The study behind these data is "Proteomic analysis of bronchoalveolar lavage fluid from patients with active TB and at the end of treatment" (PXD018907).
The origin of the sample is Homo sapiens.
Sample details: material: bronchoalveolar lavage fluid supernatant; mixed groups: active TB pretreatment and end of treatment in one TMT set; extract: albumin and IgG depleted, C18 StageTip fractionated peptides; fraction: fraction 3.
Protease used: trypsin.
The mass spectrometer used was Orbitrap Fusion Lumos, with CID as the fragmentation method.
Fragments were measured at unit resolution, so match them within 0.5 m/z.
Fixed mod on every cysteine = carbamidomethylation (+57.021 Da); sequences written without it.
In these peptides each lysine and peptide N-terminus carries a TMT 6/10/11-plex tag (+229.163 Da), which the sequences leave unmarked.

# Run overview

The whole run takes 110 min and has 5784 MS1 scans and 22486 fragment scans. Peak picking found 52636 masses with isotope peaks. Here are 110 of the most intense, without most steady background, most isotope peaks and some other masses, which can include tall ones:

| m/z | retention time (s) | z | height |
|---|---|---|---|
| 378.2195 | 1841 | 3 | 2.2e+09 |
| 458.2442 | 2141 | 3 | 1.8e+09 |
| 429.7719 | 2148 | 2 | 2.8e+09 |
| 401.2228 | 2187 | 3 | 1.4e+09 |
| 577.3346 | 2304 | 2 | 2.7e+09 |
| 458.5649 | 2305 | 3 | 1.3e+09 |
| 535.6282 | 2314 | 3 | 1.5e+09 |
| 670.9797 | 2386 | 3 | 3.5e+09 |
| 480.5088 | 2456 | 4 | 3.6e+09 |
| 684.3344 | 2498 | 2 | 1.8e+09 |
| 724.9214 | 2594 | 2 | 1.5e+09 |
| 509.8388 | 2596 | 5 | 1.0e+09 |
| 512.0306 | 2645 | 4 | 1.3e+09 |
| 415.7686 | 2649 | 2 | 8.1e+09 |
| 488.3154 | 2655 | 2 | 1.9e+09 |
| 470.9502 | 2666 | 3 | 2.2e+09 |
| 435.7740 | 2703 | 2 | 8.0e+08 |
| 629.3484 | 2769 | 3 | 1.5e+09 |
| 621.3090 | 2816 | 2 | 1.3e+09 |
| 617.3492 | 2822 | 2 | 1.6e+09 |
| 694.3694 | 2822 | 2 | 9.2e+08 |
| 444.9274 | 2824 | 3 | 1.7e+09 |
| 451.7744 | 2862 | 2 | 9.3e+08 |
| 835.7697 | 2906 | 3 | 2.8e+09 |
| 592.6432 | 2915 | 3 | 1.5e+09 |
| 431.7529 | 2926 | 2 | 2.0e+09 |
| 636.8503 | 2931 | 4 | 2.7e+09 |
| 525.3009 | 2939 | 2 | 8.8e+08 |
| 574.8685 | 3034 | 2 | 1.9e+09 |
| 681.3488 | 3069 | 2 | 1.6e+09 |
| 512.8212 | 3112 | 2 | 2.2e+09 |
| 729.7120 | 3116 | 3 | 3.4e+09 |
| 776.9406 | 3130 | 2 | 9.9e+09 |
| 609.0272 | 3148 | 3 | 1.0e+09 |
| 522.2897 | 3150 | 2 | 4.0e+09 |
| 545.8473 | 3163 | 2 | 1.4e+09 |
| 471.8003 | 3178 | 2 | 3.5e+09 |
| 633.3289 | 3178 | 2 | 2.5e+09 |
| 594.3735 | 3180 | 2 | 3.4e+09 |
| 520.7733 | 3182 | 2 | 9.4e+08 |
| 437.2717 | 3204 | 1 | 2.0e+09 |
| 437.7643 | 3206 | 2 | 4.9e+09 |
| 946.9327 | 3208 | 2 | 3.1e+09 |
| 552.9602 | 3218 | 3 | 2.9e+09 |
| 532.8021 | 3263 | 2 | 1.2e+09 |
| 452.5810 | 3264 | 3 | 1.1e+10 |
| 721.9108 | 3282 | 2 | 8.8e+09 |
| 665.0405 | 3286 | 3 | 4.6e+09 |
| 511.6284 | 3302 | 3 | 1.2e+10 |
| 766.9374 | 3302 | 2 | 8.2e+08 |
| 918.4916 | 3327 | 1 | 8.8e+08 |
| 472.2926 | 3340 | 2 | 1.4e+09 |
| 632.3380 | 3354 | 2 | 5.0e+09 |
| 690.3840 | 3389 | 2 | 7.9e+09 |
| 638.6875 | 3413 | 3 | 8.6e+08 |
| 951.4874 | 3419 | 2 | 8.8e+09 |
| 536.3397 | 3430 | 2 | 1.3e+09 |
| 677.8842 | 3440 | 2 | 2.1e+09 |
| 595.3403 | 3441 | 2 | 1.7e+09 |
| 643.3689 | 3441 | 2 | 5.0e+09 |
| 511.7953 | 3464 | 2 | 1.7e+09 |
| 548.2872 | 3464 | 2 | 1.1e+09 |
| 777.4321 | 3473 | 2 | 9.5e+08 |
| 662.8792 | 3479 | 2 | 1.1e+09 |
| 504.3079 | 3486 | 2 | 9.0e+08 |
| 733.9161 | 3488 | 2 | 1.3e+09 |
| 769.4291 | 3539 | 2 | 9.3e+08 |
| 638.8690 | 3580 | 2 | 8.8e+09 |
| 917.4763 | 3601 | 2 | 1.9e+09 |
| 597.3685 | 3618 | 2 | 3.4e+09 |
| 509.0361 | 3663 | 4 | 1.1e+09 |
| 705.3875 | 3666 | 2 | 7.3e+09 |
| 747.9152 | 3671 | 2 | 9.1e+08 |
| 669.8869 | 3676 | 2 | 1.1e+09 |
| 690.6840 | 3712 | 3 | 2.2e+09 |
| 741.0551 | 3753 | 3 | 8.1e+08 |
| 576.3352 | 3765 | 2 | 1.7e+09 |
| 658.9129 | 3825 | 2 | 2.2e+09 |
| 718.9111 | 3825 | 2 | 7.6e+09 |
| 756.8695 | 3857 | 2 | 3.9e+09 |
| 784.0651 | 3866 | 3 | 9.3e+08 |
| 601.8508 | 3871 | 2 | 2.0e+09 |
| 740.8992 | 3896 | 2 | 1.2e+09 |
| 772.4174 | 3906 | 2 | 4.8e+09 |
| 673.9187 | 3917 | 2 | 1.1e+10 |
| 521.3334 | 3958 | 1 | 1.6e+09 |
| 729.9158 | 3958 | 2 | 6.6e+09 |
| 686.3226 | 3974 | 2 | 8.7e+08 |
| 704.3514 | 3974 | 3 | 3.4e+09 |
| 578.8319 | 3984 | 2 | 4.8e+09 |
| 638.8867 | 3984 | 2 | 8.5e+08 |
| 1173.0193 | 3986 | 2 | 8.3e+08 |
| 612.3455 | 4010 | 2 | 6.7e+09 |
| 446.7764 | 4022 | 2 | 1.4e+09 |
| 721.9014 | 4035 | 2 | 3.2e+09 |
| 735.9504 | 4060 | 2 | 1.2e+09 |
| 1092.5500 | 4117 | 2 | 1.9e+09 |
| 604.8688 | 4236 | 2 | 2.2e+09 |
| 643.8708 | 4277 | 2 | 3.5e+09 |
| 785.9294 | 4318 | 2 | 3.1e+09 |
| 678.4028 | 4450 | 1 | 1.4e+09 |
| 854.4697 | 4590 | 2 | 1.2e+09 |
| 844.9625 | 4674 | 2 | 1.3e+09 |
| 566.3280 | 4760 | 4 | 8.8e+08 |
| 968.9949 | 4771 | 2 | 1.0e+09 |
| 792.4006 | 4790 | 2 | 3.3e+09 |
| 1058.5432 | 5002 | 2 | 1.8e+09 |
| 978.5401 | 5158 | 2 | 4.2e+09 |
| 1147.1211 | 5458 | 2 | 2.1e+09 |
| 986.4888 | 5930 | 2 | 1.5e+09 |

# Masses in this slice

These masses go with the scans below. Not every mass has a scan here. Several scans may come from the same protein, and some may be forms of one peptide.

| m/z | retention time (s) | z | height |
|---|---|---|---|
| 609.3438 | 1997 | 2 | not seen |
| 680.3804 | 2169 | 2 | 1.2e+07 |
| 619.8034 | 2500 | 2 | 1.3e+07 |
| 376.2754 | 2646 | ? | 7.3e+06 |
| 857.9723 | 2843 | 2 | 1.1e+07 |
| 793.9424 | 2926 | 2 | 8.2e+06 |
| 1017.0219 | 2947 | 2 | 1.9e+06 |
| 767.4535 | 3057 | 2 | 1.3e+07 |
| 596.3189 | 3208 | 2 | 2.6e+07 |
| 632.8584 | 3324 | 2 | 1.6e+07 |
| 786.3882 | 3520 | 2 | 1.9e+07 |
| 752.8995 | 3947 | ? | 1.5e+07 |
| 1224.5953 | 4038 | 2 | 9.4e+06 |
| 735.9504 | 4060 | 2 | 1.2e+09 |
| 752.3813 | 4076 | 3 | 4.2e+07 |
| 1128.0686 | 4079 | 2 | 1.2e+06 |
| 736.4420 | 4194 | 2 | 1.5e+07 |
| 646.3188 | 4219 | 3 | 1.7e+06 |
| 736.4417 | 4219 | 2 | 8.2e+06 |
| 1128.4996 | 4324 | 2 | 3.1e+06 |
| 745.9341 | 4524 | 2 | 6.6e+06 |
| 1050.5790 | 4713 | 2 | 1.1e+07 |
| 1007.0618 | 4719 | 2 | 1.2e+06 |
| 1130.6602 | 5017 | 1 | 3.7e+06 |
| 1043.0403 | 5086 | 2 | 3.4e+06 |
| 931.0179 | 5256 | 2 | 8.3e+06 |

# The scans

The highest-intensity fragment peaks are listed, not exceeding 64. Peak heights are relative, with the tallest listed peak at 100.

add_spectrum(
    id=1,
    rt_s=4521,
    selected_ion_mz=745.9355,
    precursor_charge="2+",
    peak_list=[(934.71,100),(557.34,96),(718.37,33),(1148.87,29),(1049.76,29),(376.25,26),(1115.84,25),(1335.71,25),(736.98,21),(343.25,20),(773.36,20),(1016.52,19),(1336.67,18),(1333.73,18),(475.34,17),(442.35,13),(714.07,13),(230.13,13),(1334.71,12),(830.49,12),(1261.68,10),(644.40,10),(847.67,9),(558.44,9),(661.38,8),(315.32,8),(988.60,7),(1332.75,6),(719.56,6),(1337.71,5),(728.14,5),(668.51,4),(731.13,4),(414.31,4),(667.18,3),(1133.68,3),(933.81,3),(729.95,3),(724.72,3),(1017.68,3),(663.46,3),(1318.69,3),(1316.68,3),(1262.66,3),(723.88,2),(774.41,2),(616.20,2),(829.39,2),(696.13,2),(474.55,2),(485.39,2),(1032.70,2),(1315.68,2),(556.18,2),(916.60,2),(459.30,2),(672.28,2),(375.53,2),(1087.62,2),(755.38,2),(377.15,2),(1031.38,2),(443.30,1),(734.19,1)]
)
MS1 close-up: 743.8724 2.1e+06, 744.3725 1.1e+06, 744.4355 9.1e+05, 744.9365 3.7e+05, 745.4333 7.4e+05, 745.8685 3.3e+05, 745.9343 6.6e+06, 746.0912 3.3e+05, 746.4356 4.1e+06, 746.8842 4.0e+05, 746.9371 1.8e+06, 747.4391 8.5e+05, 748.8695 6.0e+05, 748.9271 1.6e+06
Proposed peptide: LVDSEGWVK
ID confidence: 0.99
Competing matches: n/a
Source protein: Polymeric immunoglobulin receptor (PIGR, P01833)
Assignments: a(1) (315.32), b(1) (343.25), y(1) (376.25), y(1) isotope (377.15), a(2) (414.31), b(2) (442.35), b(2) isotope (443.30), y(2) (475.34), b(3) (557.34), b(3) isotope (558.44), b(4) (644.40), y(3) (661.38), y(4) (718.37), y(4) isotope (719.56), precursor-H2O 2+ (736.98), b(5)-H2O (755.38), b(5) (773.36), b(5) isotope (774.41), y(5)-H2O (829.39), b(6) (830.49), y(5) (847.67), y(6) (934.71), a(7) (988.60), b(7) (1016.52), b(7) isotope (1017.68)

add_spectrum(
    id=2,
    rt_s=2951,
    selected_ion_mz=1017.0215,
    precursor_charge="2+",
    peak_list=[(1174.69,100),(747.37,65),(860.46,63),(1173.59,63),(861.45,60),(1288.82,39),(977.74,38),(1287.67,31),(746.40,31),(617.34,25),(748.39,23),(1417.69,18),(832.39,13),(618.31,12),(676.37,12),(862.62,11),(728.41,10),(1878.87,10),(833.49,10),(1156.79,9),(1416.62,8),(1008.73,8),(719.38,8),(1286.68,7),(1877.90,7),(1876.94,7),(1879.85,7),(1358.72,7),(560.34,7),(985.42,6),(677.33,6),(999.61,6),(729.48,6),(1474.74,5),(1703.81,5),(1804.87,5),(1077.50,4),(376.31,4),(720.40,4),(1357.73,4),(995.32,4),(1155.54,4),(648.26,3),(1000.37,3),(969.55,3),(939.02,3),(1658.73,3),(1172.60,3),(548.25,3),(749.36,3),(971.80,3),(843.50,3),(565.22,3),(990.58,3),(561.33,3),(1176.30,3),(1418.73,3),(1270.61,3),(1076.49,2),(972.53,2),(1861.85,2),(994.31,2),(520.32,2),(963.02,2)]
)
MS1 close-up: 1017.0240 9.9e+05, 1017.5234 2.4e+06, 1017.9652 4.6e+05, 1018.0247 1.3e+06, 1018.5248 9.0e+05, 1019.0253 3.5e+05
Proposed peptide: TGCQALPSQDEGPSK
ID confidence: 0.99
Competing matches: n/a
Source protein: Polymeric immunoglobulin receptor (PIGR, P01833)
Assignments: y(1) (376.31), a(3) (520.32), b(3) (548.25), y(3) (560.34), y(3) isotope (561.33), y(4) (617.34), y(4) isotope (618.31), a(4) (648.26), b(4) (676.37), b(4) isotope (677.33), a(5) (719.38), y(5)-H2O (728.41), y(5) (746.40), b(5) (747.37), b(5) isotope (748.39), a(6) (832.39), b(6) (860.46), y(7)-NH3 (972.53), y(8) (1076.49), b(9) (1172.60), y(9) (1173.59), b(10)-NH3 (1270.61), y(10) (1286.68), b(10) (1287.67), y(11) (1357.73), b(11) (1416.62)

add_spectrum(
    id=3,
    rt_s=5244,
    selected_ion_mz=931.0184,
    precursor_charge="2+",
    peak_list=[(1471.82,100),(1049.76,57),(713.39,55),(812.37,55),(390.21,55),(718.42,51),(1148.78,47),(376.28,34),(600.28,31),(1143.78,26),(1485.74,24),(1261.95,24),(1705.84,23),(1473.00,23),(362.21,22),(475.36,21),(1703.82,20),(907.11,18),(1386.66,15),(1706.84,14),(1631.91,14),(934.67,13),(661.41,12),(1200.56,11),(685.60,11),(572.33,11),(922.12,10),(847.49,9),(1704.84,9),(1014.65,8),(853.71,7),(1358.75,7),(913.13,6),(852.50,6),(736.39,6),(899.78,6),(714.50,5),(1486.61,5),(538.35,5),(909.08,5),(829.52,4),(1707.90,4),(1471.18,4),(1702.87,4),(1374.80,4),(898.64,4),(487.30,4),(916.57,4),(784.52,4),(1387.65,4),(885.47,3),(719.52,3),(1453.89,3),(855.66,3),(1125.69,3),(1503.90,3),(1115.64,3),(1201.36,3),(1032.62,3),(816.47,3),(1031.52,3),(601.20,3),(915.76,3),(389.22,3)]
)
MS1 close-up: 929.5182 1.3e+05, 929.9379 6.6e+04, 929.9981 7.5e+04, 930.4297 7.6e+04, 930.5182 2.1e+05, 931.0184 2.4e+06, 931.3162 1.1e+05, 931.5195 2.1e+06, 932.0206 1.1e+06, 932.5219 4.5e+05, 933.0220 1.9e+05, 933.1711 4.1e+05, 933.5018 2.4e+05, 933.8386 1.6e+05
Relative to scan 1, this peptide measures about 370.17 Da heavier. Shared peaks include that scan's y(1), y(2), y(3), y(4), y(5) and y(6). Moved by the same mass: that scan's b(1) to 713.39 (b(4) here), b(2) to 812.37 (b(5) here), b(4) to 1014.65 (b(7) here), b(6) to 1200.56 (b(9) here), b(7) to 1386.66 (b(10) here).
Proposed peptide: CPLLVDSEGWVK
ID confidence: 0.99
Competing matches: n/a
Source protein: Polymeric immunoglobulin receptor (PIGR, P01833)
Assignments: a(1) (362.21), y(1) (376.28), b(1) (390.21), y(2) (475.36), b(2) (487.30), a(3) (572.33), b(3) (600.28), b(3) isotope (601.20), y(3) (661.41), b(4) (713.39), b(4) isotope (714.50), y(4) (718.42), y(4) isotope (719.52), y(11) 2+ (736.39), a(5) (784.52), b(5) (812.37), y(5)-H2O (829.52), y(5) (847.49), y(6)-H2O (916.57), precursor-H2O 2+ (922.12), y(6) (934.67), b(7) (1014.65), y(7)-H2O (1031.52), y(7)-NH3 (1032.62), y(7) (1049.76), a(8) (1115.64), b(8)-H2O (1125.69), y(8) (1148.78), b(9) (1200.56), b(9) isotope (1201.36), a(10) (1358.75), y(10) (1374.80), b(10) (1386.66), b(10) isotope (1387.65), y(11)-H2O (1453.89), y(11) (1471.82), y(11) isotope (1473.00), b(11) (1485.74), b(11) isotope (1486.61)

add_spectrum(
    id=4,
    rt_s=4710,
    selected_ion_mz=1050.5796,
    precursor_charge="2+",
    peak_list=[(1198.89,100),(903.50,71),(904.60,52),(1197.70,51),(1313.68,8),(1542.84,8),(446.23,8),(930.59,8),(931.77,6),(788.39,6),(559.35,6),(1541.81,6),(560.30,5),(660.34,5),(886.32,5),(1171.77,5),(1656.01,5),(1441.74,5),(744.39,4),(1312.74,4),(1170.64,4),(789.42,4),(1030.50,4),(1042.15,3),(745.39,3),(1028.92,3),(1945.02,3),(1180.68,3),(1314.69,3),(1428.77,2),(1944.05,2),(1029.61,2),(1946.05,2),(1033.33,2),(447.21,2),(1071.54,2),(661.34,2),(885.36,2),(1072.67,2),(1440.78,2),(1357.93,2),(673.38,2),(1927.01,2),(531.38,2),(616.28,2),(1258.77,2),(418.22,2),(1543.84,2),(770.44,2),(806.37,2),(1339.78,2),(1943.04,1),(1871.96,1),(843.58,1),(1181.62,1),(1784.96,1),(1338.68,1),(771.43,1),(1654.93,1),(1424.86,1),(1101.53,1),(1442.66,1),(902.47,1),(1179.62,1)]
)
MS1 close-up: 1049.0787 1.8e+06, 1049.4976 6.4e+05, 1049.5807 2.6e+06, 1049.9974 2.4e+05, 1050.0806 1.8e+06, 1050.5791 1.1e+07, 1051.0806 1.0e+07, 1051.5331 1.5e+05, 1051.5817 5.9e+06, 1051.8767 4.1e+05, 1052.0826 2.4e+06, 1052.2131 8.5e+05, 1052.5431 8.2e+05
Proposed peptide: SELTQDPAVSVALGQTVR
ID confidence: 0.99
Competing matches: n/a
Source protein: Immunoglobulin lambda variable 3-19 (IGLV3-19, P01714)
Assignments: a(2) (418.22), b(2) (446.23), b(2) isotope (447.21), a(3) (531.38), b(3) (559.35), y(5) (560.30), b(4) (660.34), b(4) isotope (661.34), y(6) (673.38), y(7) (744.39), b(5)-H2O (770.44), b(5) (788.39), y(8) (843.58), b(6)-H2O (885.36), b(6)-NH3 (886.32), b(6) (903.50), b(6) isotope (904.60), y(9) (930.59), y(10) (1029.61), b(8) (1071.54), b(9) (1170.64), y(12)-NH3 (1180.68), y(12)-NH3 isotope (1181.62), y(12) (1197.70), y(13) (1312.74), b(11)-H2O (1338.68), y(14) (1440.78), y(15) (1541.81)

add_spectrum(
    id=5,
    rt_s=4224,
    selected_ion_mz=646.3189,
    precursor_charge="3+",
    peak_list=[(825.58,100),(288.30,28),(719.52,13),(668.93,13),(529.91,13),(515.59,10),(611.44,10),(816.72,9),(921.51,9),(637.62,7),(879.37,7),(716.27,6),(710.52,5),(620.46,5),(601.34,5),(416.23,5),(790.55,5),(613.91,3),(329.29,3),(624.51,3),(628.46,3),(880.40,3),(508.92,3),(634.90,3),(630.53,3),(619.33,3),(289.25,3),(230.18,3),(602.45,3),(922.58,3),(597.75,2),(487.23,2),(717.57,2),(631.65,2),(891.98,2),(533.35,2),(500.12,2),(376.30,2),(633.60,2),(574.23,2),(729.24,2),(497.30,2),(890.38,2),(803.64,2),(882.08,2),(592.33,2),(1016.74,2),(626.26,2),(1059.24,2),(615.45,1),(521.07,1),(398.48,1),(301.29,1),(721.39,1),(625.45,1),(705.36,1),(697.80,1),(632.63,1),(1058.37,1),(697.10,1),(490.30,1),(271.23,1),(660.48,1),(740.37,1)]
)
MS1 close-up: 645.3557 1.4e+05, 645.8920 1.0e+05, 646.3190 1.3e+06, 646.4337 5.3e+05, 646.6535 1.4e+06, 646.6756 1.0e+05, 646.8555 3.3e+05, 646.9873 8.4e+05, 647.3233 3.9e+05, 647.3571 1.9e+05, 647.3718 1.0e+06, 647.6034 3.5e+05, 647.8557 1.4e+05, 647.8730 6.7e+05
Proposed peptide: LFEGNMHYDTPDIR
ID confidence: 0.99
Competing matches: n/a
Source protein: Neuropilin-2 (NRP2, O60462)
Assignments: y(2) (288.30), y(8) 2+ (508.92), b(7) 2+ (529.91), b(8) 2+ (611.44), b(3) (619.33), b(9) 2+ (668.93), y(6) (716.27), b(10) 2+ (719.52), b(5) (790.55), b(12)-H2O 2+ (816.72), b(12) 2+ (825.58), y(7) (879.37), y(7) isotope (880.40), b(6) (921.51), b(6) isotope (922.58)

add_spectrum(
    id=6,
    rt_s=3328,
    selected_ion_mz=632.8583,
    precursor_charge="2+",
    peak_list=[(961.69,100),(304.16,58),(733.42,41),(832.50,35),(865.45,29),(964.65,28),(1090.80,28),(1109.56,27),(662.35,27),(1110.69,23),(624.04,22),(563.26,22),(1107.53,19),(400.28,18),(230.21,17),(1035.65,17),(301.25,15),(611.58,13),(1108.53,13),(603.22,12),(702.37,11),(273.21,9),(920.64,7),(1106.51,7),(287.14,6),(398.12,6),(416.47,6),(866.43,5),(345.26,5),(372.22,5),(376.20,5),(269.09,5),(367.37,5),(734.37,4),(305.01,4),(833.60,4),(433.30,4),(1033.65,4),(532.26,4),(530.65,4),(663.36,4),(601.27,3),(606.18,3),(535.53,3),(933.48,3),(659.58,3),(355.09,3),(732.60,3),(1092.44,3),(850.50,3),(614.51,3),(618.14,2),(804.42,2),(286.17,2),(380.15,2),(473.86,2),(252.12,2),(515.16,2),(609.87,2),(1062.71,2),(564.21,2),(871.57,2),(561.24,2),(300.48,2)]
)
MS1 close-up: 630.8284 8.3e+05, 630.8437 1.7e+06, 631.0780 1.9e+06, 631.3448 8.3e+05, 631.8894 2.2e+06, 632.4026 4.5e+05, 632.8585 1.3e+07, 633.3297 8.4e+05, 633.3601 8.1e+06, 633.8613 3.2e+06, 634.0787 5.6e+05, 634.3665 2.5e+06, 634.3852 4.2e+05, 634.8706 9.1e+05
Proposed peptide: AVYVAVEER
ID confidence: 0.99
Competing matches: n/a
Source protein: Polymeric immunoglobulin receptor (PIGR, P01833)
Assignments: a(1) (273.21), y(2)-H2O (286.17), y(2)-NH3 (287.14), b(1) (301.25), y(2) (304.16), a(2) (372.22), b(2) (400.28), y(4)-NH3 (515.16), y(4) (532.26), b(3) (563.26), b(3) isotope (564.21), y(5) (603.22), precursor-H2O 2+ (624.04), b(4) (662.35), b(4) isotope (663.36), y(6) (702.37), b(5) (733.42), b(5) isotope (734.37), b(6) (832.50), b(6) isotope (833.60), y(7) (865.45), y(7) isotope (866.43), b(7) (961.69), y(8) (964.65)

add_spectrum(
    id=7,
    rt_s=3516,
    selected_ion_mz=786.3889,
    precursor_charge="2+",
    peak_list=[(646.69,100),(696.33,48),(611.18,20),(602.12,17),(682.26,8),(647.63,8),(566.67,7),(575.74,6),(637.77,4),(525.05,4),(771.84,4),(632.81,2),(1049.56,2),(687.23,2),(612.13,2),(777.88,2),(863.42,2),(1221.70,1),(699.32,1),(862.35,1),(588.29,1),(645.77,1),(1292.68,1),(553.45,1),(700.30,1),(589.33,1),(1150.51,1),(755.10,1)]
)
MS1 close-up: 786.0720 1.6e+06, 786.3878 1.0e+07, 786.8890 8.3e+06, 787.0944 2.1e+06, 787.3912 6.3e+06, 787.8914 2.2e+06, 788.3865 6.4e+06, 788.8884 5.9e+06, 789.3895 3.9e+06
Proposed peptide: QGHFYGETAAVY
ID confidence: 0.98
Competing matches: n/a
Source protein: Polymeric immunoglobulin receptor (PIGR, P01833)
Assignments: b(7) 2+ (525.05), b(9)-H2O 2+ or b(9)-NH3 2+ (602.12), b(9) 2+ (611.18), b(10) 2+ (646.69), b(4)-NH3 (682.26), b(11) 2+ (696.33)

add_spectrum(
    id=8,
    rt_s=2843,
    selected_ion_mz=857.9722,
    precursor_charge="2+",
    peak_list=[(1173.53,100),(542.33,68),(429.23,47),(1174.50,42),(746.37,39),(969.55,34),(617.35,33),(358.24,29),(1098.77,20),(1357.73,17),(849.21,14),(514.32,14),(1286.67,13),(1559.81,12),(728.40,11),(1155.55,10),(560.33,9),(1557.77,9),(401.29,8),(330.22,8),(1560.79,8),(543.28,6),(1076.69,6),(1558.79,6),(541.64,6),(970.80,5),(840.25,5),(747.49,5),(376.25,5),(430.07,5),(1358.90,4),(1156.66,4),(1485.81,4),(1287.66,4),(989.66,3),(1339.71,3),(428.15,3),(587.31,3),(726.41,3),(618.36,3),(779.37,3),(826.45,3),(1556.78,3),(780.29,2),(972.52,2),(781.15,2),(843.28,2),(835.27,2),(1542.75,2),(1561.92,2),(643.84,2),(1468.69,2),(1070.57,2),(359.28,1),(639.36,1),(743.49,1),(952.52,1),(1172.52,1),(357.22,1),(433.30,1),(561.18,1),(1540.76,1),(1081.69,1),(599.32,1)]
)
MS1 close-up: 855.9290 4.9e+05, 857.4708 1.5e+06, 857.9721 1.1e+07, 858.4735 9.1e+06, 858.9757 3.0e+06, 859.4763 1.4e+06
Against scan 2, the neutral mass is about 318.10 Da lighter. Recurring here: scan 2's y(1), y(3), y(4), y(5), y(9), y(10) and y(11). Shifted by that mass: that scan's b(4) to 358.24 (b(1) here), b(5) to 429.23 (b(2) here), b(6) to 542.33 (b(3) here), b(10) to 969.55 (b(7) here).
Proposed peptide: QALPSQDEGPSK
ID confidence: 0.99
Competing matches: n/a
Source protein: Polymeric immunoglobulin receptor (PIGR, P01833)
Assignments: a(1) (330.22), b(1) (358.24), y(1) (376.25), a(2) (401.29), b(2) (429.23), b(2) isotope (430.07), a(3) (514.32), b(3) (542.33), y(3) (560.33), y(3) isotope (561.18), y(9) 2+ (587.31), y(4) (617.35), y(4) isotope (618.36), b(4) (639.36), b(5) (726.41), y(5)-H2O (728.40), y(5) (746.37), y(5) isotope (747.49), a(6) (826.45), precursor-H2O 2+ (849.21), b(7)-NH3 (952.52), b(7) (969.55), y(7)-NH3 (972.52), b(9) (1155.55), b(9) isotope (1156.66), y(9) (1173.53), y(9) isotope (1174.50), y(10) (1286.67), y(10) isotope (1287.66), y(11) (1357.73), y(11) isotope (1358.90)

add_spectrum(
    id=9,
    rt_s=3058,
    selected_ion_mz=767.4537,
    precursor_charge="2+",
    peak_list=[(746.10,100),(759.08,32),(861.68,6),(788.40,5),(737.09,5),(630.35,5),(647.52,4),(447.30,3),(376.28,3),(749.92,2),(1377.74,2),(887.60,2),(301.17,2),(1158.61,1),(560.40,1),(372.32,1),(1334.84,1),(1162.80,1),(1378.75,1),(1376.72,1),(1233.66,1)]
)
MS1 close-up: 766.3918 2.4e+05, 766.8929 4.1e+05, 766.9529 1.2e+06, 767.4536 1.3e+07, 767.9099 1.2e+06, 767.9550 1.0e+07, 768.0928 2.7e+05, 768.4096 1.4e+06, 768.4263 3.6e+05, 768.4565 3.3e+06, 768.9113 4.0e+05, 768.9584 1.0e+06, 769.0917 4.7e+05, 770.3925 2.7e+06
Proposed peptide: AAGSR(+0.98)DVSLAK
ID confidence: 0.90
Competing matches: n/a
Source protein: Polymeric immunoglobulin receptor (PIGR, P01833)
Assignments: b(1) (301.17), b(2) (372.32), y(1) (376.28), y(2) (447.30), y(3) (560.40), y(4)-NH3 (630.35), y(4) (647.52), b(6) (788.40), y(6) (861.68), b(10) (1158.61)

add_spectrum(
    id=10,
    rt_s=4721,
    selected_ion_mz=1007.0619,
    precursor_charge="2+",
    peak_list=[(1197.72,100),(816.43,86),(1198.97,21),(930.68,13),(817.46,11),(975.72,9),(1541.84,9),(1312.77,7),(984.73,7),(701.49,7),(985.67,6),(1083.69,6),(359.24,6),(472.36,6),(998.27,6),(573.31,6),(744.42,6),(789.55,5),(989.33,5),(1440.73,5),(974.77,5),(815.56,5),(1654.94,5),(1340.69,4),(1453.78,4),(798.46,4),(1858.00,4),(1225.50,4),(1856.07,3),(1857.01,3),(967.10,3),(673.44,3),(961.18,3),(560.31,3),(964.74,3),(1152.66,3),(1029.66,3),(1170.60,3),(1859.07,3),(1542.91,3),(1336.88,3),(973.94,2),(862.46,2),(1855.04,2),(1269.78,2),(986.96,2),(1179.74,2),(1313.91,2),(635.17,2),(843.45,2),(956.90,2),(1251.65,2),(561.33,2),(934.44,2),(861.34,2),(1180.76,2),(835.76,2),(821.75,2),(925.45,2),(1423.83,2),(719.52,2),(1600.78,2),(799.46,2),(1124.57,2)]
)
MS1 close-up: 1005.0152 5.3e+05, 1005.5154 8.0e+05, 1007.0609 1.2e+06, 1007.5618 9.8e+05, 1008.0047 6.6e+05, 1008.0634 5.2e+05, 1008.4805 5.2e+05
Against scan 4, the neutral mass is about 87.04 Da lighter. The peaks in common include scan 4's y(5), y(7), y(8), y(9), y(10), y(12), y(14) and y(15). Moved by the same mass: scan 4's b(2) to 359.24 (b(1) here), b(3) to 472.36 (b(2) here), b(4) to 573.31 (b(3) here), b(5) to 701.49 (b(4) here), b(6) to 816.43 (b(5) here).
Proposed peptide: ELTQDPAVSVALGQTVR
ID confidence: 0.99
Competing matches: n/a
Source protein: Immunoglobulin lambda variable 3-19 (IGLV3-19, P01714)
Assignments: b(1) (359.24), b(2) (472.36), y(5) (560.31), b(3) (573.31), b(4) (701.49), y(7) (744.42), b(5)-H2O (798.46), b(5) (816.43), b(5) isotope (817.46), y(8) (843.45), y(9) (930.68), precursor-H2O 2+ (998.27), y(10) (1029.66), b(9)-H2O (1152.66), b(9) (1170.60), y(12)-H2O (1179.74), y(12) (1197.72), b(10)-H2O (1251.65), b(10) (1269.78), b(11) (1340.69), y(14) (1440.73), b(12) (1453.78), y(15) (1541.84), y(15) isotope (1542.91), y(16) (1654.94)

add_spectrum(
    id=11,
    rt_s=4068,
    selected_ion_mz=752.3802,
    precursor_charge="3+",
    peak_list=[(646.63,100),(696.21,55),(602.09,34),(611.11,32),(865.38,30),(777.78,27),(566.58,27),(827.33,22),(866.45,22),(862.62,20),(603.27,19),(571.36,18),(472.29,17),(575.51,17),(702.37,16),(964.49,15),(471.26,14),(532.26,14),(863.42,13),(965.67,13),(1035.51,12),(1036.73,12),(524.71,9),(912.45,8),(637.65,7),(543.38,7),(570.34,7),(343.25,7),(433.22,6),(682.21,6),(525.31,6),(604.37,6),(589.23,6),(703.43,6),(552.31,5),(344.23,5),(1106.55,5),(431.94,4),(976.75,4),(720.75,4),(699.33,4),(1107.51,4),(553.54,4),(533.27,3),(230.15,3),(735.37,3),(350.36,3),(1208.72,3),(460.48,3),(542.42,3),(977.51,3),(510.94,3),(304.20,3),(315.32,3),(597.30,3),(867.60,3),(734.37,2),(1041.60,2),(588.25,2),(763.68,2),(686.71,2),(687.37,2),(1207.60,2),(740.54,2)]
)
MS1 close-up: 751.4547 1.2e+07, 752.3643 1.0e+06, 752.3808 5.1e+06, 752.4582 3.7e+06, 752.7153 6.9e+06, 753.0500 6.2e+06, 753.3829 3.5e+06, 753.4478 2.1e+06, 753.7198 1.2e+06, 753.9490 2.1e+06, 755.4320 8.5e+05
Against scan 7, the neutral mass is about 683.36 Da heavier. Shared peaks include that scan's b(7) 2+, b(9) 2+, b(10) 2+ and b(11) 2+.
Proposed peptide: QGHFYGETAAVYVAVEER
ID confidence: 0.99
Competing matches: n/a
Source protein: Polymeric immunoglobulin receptor (PIGR, P01833)
Assignments: y(2) (304.20), b(4) 2+ (350.36), y(3) (433.22), b(7) 2+ (524.71), y(4) (532.26), y(4) isotope (533.27), b(3) (552.31), b(8) 2+ (575.51), y(5) (603.27), b(9) 2+ (611.11), b(10) 2+ (646.63), b(11) 2+ (696.21), b(4) (699.33), y(6) (702.37), y(6) isotope (703.43), b(12) 2+ (777.78), b(13) 2+ (827.33), b(14) 2+ (862.62), y(7) (865.38), y(8) (964.49), y(9) (1035.51), y(10) (1106.55), y(10) isotope (1107.51), y(11) (1207.60)

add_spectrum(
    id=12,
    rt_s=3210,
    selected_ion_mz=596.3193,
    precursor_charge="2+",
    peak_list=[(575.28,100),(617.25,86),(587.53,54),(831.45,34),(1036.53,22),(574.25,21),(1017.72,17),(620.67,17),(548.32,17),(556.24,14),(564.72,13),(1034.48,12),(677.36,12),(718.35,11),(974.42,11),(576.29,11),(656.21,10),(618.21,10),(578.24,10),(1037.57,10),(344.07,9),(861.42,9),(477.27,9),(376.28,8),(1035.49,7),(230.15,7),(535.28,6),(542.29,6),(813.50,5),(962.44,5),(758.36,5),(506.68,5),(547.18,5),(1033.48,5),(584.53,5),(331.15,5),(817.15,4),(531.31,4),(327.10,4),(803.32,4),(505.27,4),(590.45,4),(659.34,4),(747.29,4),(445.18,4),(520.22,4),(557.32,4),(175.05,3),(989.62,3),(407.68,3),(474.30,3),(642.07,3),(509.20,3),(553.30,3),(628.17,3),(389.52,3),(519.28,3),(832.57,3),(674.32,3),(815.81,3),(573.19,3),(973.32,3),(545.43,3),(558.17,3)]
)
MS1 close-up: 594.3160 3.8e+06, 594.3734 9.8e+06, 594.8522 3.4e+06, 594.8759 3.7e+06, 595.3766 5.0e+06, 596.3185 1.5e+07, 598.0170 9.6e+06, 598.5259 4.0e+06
Proposed peptide: TNGDTLWR
ID confidence: 0.99
Competing matches: n/a
Source protein: Polymeric immunoglobulin receptor (PIGR, P01833)
Assignments: y(1) (175.05), b(1) (331.15), y(2)-NH3 (344.07), b(2) (445.18), y(4) (575.28), y(4) isotope (576.29), precursor-H2O 2+ (587.53), b(4) (617.25), b(4) isotope (618.21), b(5) (718.35), y(6) (747.29), b(6)-H2O (813.50), b(6) (831.45), b(6) isotope (832.57), y(7) (861.42)

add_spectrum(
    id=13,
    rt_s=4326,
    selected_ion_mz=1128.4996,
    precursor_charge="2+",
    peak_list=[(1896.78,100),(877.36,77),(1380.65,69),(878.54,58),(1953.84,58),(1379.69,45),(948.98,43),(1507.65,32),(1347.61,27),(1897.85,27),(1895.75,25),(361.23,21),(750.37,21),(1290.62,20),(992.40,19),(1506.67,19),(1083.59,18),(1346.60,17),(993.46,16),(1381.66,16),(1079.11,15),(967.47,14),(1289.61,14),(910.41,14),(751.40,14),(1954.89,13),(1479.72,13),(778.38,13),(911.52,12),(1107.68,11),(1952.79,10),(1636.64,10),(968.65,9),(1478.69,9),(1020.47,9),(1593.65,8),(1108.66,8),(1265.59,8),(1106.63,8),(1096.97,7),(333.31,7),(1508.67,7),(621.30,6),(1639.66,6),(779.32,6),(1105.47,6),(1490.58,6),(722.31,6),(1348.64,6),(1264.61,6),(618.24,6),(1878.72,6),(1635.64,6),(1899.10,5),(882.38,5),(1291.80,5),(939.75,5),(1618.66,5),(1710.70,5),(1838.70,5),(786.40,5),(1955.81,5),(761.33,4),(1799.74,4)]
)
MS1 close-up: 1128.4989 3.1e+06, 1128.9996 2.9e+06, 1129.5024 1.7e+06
Proposed peptide: MPYECGPSLDVCAQDER
ID confidence: 0.99
Competing matches: n/a
Source protein: Complement component C7 (C7, P10643)
Assignments: a(1) (333.31), b(1) (361.23), y(5) (618.24), b(3) (621.30), a(4) (722.31), b(4) (750.37), y(6)-NH3 (761.33), y(6) (778.38), y(6) isotope (779.32), y(7) (877.36), a(5) (882.38), b(5) (910.41), b(6) (967.47), b(6) isotope (968.65), y(8) (992.40), y(9) (1105.47), b(9) (1264.61), y(11) (1289.61), y(12) (1346.60), b(10) (1379.69), b(11) (1478.69), y(13) (1506.67), y(14)-NH3 (1618.66), y(14) (1635.64), y(16)-NH3 (1878.72), y(16) (1895.75), b(15) (1952.79)

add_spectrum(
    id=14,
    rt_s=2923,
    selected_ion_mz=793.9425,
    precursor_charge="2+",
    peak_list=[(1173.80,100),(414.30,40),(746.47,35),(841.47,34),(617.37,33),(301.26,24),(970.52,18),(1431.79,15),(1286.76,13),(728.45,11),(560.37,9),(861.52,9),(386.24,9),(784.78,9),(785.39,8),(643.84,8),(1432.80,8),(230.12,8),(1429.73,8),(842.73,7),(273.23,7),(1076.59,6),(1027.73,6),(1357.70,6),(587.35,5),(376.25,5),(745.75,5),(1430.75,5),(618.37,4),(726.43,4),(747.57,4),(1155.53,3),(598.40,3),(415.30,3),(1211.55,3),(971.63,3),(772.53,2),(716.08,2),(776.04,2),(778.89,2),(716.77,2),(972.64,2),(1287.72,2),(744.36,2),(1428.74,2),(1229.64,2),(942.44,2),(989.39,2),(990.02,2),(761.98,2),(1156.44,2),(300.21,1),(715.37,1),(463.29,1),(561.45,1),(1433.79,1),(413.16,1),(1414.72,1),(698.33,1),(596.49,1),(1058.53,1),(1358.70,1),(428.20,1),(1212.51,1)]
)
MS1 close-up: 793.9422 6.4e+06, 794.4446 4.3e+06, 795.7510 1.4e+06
Compared with scan 8, this peptide measures about 128.06 Da lighter. Shared peaks include scan 8's y(1), y(3), y(4), y(5), y(9), y(9) 2+ and y(10). Moved by the same mass: scan 8's b(2) to 301.26 (b(1) here), b(3) to 414.30 (b(2) here), b(5) to 598.40 (b(4) here), b(7) to 841.47 (b(6) here), b(9) to 1027.73 (b(8) here).
Proposed peptide: ALPSQDEGPSK
ID confidence: 0.99
Competing matches: n/a
Source protein: Polymeric immunoglobulin receptor (PIGR, P01833)
Assignments: a(1) (273.23), b(1) (301.26), y(1) (376.25), a(2) (386.24), b(2) (414.30), b(2) isotope (415.30), y(3) (560.37), y(3) isotope (561.45), y(9) 2+ (587.35), b(4) (598.40), y(4) (617.37), y(4) isotope (618.37), y(10) 2+ (643.84), b(5) (726.43), y(5)-H2O (728.45), y(5) (746.47), y(5) isotope (747.57), precursor-H2O 2+ (784.78), b(6) (841.47), y(6) (861.52), b(7) (970.52), b(8) (1027.73), y(8)-H2O (1058.53), y(8) (1076.59), y(9)-H2O (1155.53), y(9)-H2O isotope (1156.44), y(9) (1173.80), b(10) (1211.55), b(10) isotope (1212.51), y(10) (1286.76), y(10) isotope (1287.72)

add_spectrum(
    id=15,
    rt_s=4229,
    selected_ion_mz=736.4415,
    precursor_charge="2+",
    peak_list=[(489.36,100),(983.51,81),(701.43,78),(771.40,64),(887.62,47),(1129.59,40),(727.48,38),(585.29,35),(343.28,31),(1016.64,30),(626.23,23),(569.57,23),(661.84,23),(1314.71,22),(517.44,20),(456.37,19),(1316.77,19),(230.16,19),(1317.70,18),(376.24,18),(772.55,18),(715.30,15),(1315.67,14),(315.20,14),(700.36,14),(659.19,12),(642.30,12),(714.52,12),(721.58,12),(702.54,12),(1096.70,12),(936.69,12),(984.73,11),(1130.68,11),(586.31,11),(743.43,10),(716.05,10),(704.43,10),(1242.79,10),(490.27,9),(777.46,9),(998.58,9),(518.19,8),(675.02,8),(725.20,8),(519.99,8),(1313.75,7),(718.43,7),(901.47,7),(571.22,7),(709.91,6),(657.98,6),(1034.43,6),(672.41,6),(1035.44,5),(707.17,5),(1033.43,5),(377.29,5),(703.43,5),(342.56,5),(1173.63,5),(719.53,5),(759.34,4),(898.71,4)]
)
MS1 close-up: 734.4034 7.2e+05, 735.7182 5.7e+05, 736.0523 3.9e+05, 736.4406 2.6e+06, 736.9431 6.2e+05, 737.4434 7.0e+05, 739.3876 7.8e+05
Proposed peptide: IIEGEPN(+0.98)LK
ID confidence: 0.99
Competing matches: n/a
Source protein: Polymeric immunoglobulin receptor (PIGR, P01833)
Assignments: a(1) (315.20), b(1) (343.28), y(1) (376.24), y(1) isotope (377.29), b(2) (456.37), y(2) (489.36), y(2) isotope (490.27), b(3) (585.29), b(3) isotope (586.31), b(4) (642.30), y(4) (701.43), y(4) isotope (702.54), precursor-H2O 2+ (727.48), a(5) (743.43), b(5) (771.40), b(5) isotope (772.55), y(6) (887.62), b(7) (983.51), y(7)-H2O (998.58), y(7) (1016.64), b(8) (1096.70), y(8) (1129.59), y(8) isotope (1130.68)

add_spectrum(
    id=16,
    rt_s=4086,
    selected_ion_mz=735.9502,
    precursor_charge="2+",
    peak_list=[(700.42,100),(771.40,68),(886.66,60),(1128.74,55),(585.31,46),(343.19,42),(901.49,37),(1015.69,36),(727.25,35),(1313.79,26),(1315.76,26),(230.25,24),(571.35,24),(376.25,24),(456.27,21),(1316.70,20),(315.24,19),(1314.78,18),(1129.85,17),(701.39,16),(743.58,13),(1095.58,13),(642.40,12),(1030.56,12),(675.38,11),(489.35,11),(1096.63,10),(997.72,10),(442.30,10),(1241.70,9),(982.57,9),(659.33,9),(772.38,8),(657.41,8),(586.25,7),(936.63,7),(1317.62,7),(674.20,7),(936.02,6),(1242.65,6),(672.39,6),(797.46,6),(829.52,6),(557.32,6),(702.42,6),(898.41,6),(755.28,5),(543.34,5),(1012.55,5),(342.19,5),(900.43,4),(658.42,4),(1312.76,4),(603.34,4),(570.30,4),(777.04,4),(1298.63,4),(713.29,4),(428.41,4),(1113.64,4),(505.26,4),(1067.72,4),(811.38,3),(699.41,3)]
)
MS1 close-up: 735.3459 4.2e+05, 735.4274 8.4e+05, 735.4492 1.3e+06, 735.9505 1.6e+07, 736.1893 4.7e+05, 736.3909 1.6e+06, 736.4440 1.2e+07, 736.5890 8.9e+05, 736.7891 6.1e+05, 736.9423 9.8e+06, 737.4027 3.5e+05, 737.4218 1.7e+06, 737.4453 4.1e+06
Compared with scan 15, this peptide measures about 0.98 Da lighter. Shared peaks include scan 15's b(1), b(2), b(3), b(4), b(5), y(1) and y(2).
Proposed peptide: IIEGEPNLK
ID confidence: 0.99
Competing matches: n/a
Source protein: Polymeric immunoglobulin receptor (PIGR, P01833)
Assignments: a(1) (315.24), b(1) (343.19), y(1) (376.25), a(2) (428.41), b(2) (456.27), y(2) (489.35), a(3) (557.32), b(3) (585.31), y(3) (603.34), b(4) (642.40), y(4) (700.42), y(4) isotope (701.39), precursor-H2O 2+ (727.25), b(5) (771.40), b(5) isotope (772.38), y(5)-H2O (811.38), y(5) (829.52), y(6) (886.66), b(7) (982.57), y(7) (1015.69), b(8) (1095.58), b(8) isotope (1096.63), y(8) (1128.74), y(8) isotope (1129.85)

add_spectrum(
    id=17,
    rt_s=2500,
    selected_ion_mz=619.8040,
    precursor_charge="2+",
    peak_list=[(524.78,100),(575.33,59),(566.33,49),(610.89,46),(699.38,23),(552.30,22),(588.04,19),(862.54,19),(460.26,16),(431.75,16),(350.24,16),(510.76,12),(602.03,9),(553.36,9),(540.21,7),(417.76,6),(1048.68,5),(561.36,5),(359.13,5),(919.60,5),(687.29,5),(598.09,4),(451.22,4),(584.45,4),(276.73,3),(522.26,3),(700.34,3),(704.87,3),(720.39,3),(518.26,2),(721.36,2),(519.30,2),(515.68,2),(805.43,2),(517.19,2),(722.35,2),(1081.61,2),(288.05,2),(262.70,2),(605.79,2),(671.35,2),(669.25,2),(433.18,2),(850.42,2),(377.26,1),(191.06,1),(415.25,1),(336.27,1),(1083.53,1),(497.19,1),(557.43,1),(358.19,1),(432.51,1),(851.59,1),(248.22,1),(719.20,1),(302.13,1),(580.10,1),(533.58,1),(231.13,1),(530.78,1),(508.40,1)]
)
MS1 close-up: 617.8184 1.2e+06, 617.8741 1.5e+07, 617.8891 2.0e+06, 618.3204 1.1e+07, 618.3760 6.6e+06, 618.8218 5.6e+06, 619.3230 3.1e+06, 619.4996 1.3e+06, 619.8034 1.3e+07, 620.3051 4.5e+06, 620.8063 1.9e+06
Relative to scan 11, the neutral mass is about 1016.53 Da lighter. The peaks in common include scan 11's b(3), b(4), b(4) 2+, b(7) 2+ and b(8) 2+.
Proposed peptide: QGHFYGETA
ID confidence: 0.99
Competing matches: n/a
Source protein: Polymeric immunoglobulin receptor (PIGR, P01833)
Assignments: b(4) 2+ (350.24), y(4)-H2O (359.13), b(5) 2+ (431.75), b(6) 2+ (460.26), y(5)-H2O (522.26), b(7) 2+ (524.78), y(5) (540.21), b(3) (552.30), b(3) isotope (553.36), b(8)-H2O 2+ (566.33), b(8) 2+ (575.33), precursor-H2O 2+ (610.89), y(6) (687.29), b(4) (699.38), b(4) isotope (700.34), b(5) (862.54), b(6) (919.60), b(7) (1048.68)

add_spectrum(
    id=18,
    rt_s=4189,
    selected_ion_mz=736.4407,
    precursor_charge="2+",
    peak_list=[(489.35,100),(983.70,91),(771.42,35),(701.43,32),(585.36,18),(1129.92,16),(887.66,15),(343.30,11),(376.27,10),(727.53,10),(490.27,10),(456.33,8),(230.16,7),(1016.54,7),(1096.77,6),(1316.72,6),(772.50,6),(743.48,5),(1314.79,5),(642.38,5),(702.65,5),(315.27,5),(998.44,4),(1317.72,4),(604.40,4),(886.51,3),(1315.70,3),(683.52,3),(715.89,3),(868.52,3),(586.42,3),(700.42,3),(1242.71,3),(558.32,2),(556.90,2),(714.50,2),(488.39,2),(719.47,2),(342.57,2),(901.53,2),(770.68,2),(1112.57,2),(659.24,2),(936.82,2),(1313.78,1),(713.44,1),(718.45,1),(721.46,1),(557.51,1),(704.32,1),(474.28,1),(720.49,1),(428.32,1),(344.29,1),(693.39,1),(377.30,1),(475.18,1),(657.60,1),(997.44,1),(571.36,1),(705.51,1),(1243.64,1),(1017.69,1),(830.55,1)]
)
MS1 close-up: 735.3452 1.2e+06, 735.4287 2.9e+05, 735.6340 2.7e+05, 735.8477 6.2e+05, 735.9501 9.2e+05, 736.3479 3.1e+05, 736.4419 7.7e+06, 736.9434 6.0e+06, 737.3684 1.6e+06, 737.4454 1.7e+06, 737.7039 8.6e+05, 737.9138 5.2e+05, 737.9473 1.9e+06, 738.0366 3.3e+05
Same precursor as scan 15. The peaks in common include scan 15's b(5), b(7), b(8), y(1), y(2), y(4), y(6) and y(7).
Proposed peptide: IIEGEPN(+0.98)LK
ID confidence: 0.99
Competing matches: n/a
Source protein: Polymeric immunoglobulin receptor (PIGR, P01833)
Assignments: a(1) (315.27), b(1) (343.30), y(1) (376.27), y(1) isotope (377.30), b(2) (456.33), y(2) (489.35), y(2) isotope (490.27), b(3) (585.36), y(3) (604.40), b(4) (642.38), y(4)-H2O (683.52), y(4) (701.43), precursor-H2O 2+ (727.53), a(5) (743.48), b(5) (771.42), b(5) isotope (772.50), b(6) (868.52), y(6) (887.66), b(7) (983.70), y(7)-H2O (998.44), y(7) (1016.54), y(7) isotope (1017.69), b(8) (1096.77)

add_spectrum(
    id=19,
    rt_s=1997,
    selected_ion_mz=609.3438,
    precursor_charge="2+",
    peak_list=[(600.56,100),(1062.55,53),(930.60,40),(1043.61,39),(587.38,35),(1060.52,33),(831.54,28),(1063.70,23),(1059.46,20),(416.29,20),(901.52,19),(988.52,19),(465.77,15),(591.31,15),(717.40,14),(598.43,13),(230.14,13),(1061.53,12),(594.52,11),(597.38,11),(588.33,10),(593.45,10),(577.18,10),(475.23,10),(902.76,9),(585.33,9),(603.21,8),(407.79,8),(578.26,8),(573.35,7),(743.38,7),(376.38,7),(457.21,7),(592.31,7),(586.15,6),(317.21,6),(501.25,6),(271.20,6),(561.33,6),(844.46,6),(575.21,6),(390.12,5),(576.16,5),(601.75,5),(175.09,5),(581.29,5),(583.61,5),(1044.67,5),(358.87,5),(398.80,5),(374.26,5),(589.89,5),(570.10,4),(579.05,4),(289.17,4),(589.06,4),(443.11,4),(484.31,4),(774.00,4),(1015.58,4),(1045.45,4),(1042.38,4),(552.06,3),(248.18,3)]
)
Proposed peptide: SGTQNNVLR
ID confidence: 0.99
Competing matches: n/a
Source protein: Complement component C7 (C7, P10643)
Assignments: y(1) (175.09), y(2)-NH3 (271.20), a(1) (289.17), b(1) (317.21), b(2) (374.26), b(3)-H2O (457.21), b(3) (475.23), y(4)-NH3 (484.31), y(4) (501.25), b(4)-H2O (585.33), y(5)-H2O (597.38), y(5)-NH3 (598.43), precursor-H2O 2+ (600.56), b(5) (717.40), y(6) (743.38), b(6) (831.54), y(7) (844.46), y(8) (901.52), b(7) (930.60), a(8) (1015.58), b(8) (1043.61), b(8) isotope (1044.67)

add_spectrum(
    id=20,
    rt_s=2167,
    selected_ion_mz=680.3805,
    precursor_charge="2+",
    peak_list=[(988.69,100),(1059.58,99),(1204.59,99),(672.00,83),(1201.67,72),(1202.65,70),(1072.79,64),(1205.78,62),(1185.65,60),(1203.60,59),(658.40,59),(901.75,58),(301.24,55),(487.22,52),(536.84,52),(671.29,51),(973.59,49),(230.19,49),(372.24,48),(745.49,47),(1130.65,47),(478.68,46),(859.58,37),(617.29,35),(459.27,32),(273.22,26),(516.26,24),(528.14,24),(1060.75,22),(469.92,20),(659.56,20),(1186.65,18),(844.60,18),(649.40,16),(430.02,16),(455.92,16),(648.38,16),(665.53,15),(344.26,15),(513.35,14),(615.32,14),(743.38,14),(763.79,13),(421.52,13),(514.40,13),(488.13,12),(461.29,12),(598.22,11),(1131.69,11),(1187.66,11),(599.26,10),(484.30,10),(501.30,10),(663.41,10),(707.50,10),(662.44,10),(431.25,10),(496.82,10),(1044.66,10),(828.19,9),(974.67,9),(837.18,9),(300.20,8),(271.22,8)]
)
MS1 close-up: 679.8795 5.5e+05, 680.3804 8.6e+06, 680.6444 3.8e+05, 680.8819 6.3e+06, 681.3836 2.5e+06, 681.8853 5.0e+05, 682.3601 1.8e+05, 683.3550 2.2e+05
Compared with scan 19, the neutral mass is about 142.07 Da heavier. The peaks in common include scan 19's y(4), y(6), y(7) and y(8). Shifted by that mass: scan 19's b(1) to 459.27 (b(3) here), b(2) to 516.26 (b(4) here), b(3) to 617.29 (b(5) here), b(5) to 859.58 (b(7) here), b(6) to 973.59 (b(8) here).
Proposed peptide: AASGTQNNVLR
ID confidence: 0.99
Competing matches: n/a
Source protein: Complement component C7 (C7, P10643)
Assignments: y(2)-NH3 (271.22), a(1) (273.22), b(1) (301.24), a(2) (344.26), b(2) (372.24), b(3) (459.27), y(4)-NH3 (484.30), y(4) (501.30), b(4) (516.26), y(5) (615.32), b(5) (617.29), precursor-H2O 2+ (671.29), y(6) (743.38), b(6) (745.49), y(7) (844.60), b(7) (859.58), y(8) (901.75), b(8) (973.59), b(8) isotope (974.67), y(9) (988.69), y(10) (1059.58), y(10) isotope (1060.75), b(9) (1072.79), b(10) (1185.65), b(10) isotope (1186.65)

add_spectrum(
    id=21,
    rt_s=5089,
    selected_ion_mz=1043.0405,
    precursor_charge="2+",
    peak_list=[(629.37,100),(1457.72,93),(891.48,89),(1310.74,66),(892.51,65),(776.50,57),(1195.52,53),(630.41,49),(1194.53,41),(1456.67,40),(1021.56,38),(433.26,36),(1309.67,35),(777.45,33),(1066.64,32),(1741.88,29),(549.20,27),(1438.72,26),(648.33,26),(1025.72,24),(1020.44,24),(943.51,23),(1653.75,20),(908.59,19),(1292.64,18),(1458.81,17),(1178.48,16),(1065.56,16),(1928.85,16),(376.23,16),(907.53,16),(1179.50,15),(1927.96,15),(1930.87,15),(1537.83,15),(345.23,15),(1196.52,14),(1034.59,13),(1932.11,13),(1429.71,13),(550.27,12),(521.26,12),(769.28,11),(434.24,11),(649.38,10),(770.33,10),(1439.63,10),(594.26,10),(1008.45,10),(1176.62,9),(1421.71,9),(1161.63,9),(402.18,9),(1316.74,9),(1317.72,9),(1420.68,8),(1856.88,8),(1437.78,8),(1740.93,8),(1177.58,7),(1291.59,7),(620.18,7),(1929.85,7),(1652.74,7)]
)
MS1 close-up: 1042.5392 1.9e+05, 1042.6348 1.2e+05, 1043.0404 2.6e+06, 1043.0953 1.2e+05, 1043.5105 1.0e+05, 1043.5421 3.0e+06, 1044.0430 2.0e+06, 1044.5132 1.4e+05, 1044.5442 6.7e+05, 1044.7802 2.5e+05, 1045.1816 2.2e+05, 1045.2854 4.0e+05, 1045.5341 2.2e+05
Proposed peptide: DGFVQDEGTMFPVGK
ID confidence: 0.99
Competing matches: n/a
Source protein: Complement component C7 (C7, P10643)
Assignments: b(1) (345.23), y(1) (376.23), b(2) (402.18), y(2) (433.26), y(2) isotope (434.24), a(3) (521.26), b(3) (549.20), b(3) isotope (550.27), a(4) (620.18), y(4) (629.37), y(4) isotope (630.41), b(4) (648.33), b(4) isotope (649.38), y(5) (776.50), y(5) isotope (777.45), b(6) (891.48), b(6) isotope (892.51), y(6) (907.53), y(7) (1008.45), b(7) (1020.44), y(8) (1065.56), y(9)-H2O (1176.62), b(9) (1178.48), y(9) (1194.53), y(10)-NH3 or b(10)-NH3 (1292.64), y(10) (1309.67), y(11)-NH3 (1420.68), y(11)-NH3 isotope (1421.71), y(11) (1437.78), b(11)-H2O (1438.72), b(11) (1456.67), b(13) (1652.74), y(14) (1740.93)

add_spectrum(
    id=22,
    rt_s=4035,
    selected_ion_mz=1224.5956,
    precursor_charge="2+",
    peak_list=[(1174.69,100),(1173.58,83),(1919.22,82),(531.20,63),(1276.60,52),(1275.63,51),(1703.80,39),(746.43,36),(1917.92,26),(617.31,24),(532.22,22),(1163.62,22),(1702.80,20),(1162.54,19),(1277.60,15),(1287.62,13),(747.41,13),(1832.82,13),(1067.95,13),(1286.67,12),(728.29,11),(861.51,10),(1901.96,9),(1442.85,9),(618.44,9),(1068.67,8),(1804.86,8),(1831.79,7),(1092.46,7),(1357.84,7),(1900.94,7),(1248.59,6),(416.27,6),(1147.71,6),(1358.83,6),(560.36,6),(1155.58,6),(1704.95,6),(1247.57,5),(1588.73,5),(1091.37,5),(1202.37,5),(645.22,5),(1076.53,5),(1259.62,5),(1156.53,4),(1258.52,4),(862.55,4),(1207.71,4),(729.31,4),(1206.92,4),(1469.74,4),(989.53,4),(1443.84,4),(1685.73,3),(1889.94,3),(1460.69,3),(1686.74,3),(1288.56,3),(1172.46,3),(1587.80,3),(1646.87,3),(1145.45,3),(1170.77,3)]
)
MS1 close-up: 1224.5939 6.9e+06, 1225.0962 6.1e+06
Against scan 2, this peptide measures about 415.15 Da heavier. Recurring here: scan 2's y(3), y(5), y(8), y(9), y(10) and y(11). Shifted by that mass: that scan's b(4) to 1091.37 (b(7) here), b(5) to 1162.54 (b(8) here), b(6) to 1275.63 (b(9) here), b(9) to 1587.80 (b(12) here), b(11) to 1831.79 (b(14) here).
Proposed peptide: WN(+0.98)NTGCQALPSQDEGPSK
ID confidence: 0.75
Competing matches: WNNTGCQ(+0.98)ALPSQDEGPSK, 0.20
Too few site-determining ions to place the modification firmly.
Source protein: Polymeric immunoglobulin receptor (PIGR, P01833)
Assignments (first sequence): b(1) (416.27), b(2) (531.20), b(2) isotope (532.22), y(3) (560.36), a(3) or y(4) (617.31), b(3) (645.22), b(4)-H2O (728.29), y(5) (746.43), y(5) isotope (747.41), y(6) (861.51), y(6) isotope (862.55), y(7) (989.53), y(8) (1076.53), b(7) (1091.37), b(8)-NH3 (1145.45), y(9)-H2O (1155.58), b(8) (1162.54), y(9) (1173.58), a(9) (1247.57), b(9)-NH3 (1258.52), b(9) (1275.63), y(10) (1286.67), y(11) (1357.84), y(11) isotope (1358.83), b(12) (1587.80), y(14) or b(13) (1702.80), b(14) (1831.79), y(16)-NH3 (1900.94), y(16)-NH3 isotope (1901.96), y(16) (1917.92)

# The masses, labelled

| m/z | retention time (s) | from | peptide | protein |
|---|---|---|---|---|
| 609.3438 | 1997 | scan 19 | SGTQNNVLR | C7 |
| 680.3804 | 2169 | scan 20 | AASGTQNNVLR | C7 |
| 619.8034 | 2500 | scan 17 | QGHFYGETA | PIGR |
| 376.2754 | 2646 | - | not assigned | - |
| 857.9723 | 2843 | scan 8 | QALPSQDEGPSK | PIGR |
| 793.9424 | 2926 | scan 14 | ALPSQDEGPSK | PIGR |
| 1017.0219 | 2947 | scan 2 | TGCQALPSQDEGPSK | PIGR |
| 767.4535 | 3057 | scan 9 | AAGSR(+0.98)DVSLAK | PIGR |
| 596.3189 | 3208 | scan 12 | TNGDTLWR | PIGR |
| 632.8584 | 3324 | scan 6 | AVYVAVEER | PIGR |
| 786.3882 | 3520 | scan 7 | QGHFYGETAAVY | PIGR |
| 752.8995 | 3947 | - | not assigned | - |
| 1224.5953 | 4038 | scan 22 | WN(+0.98)NTGCQALPSQDEGPSK (site uncertain) | PIGR |
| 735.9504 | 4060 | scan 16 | IIEGEPNLK | PIGR |
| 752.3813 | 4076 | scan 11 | QGHFYGETAAVYVAVEER | PIGR |
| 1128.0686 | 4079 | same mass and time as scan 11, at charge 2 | QGHFYGETAAVYVAVEER | PIGR |
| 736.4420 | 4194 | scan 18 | IIEGEPN(+0.98)LK | PIGR |
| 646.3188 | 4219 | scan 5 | LFEGNMHYDTPDIR | NRP2 |
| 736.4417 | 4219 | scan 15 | IIEGEPN(+0.98)LK | PIGR |
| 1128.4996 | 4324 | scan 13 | MPYECGPSLDVCAQDER | C7 |
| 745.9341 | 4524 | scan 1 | LVDSEGWVK | PIGR |
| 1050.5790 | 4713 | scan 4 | SELTQDPAVSVALGQTVR | IGLV3-19 |
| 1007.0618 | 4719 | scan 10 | ELTQDPAVSVALGQTVR | IGLV3-19 |
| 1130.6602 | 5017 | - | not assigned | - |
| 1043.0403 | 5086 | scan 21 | DGFVQDEGTMFPVGK | C7 |
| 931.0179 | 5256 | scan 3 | CPLLVDSEGWVK | PIGR |

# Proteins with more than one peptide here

- Scans 1, 2, 3, 6, 7, 8, 9, 11, 12, 14, 15, 16, 17, 18 and 22: 13 peptides of Polymeric immunoglobulin receptor (PIGR, P01833). These scans cover residues 395-406, 443-450, 457-465, 498-515, 548-565 and 567-577 of its 764 residues.
- Scans 4 and 10: 2 peptides of Immunoglobulin lambda variable 3-19 (IGLV3-19, P01714). These scans cover residues 21-38 of its 112 residues.
- Scans 13, 19, 20 and 21: 4 peptides of Complement component C7 (C7, P10643). These scans cover residues 362-372, 579-593 and 717-733 of its 843 residues.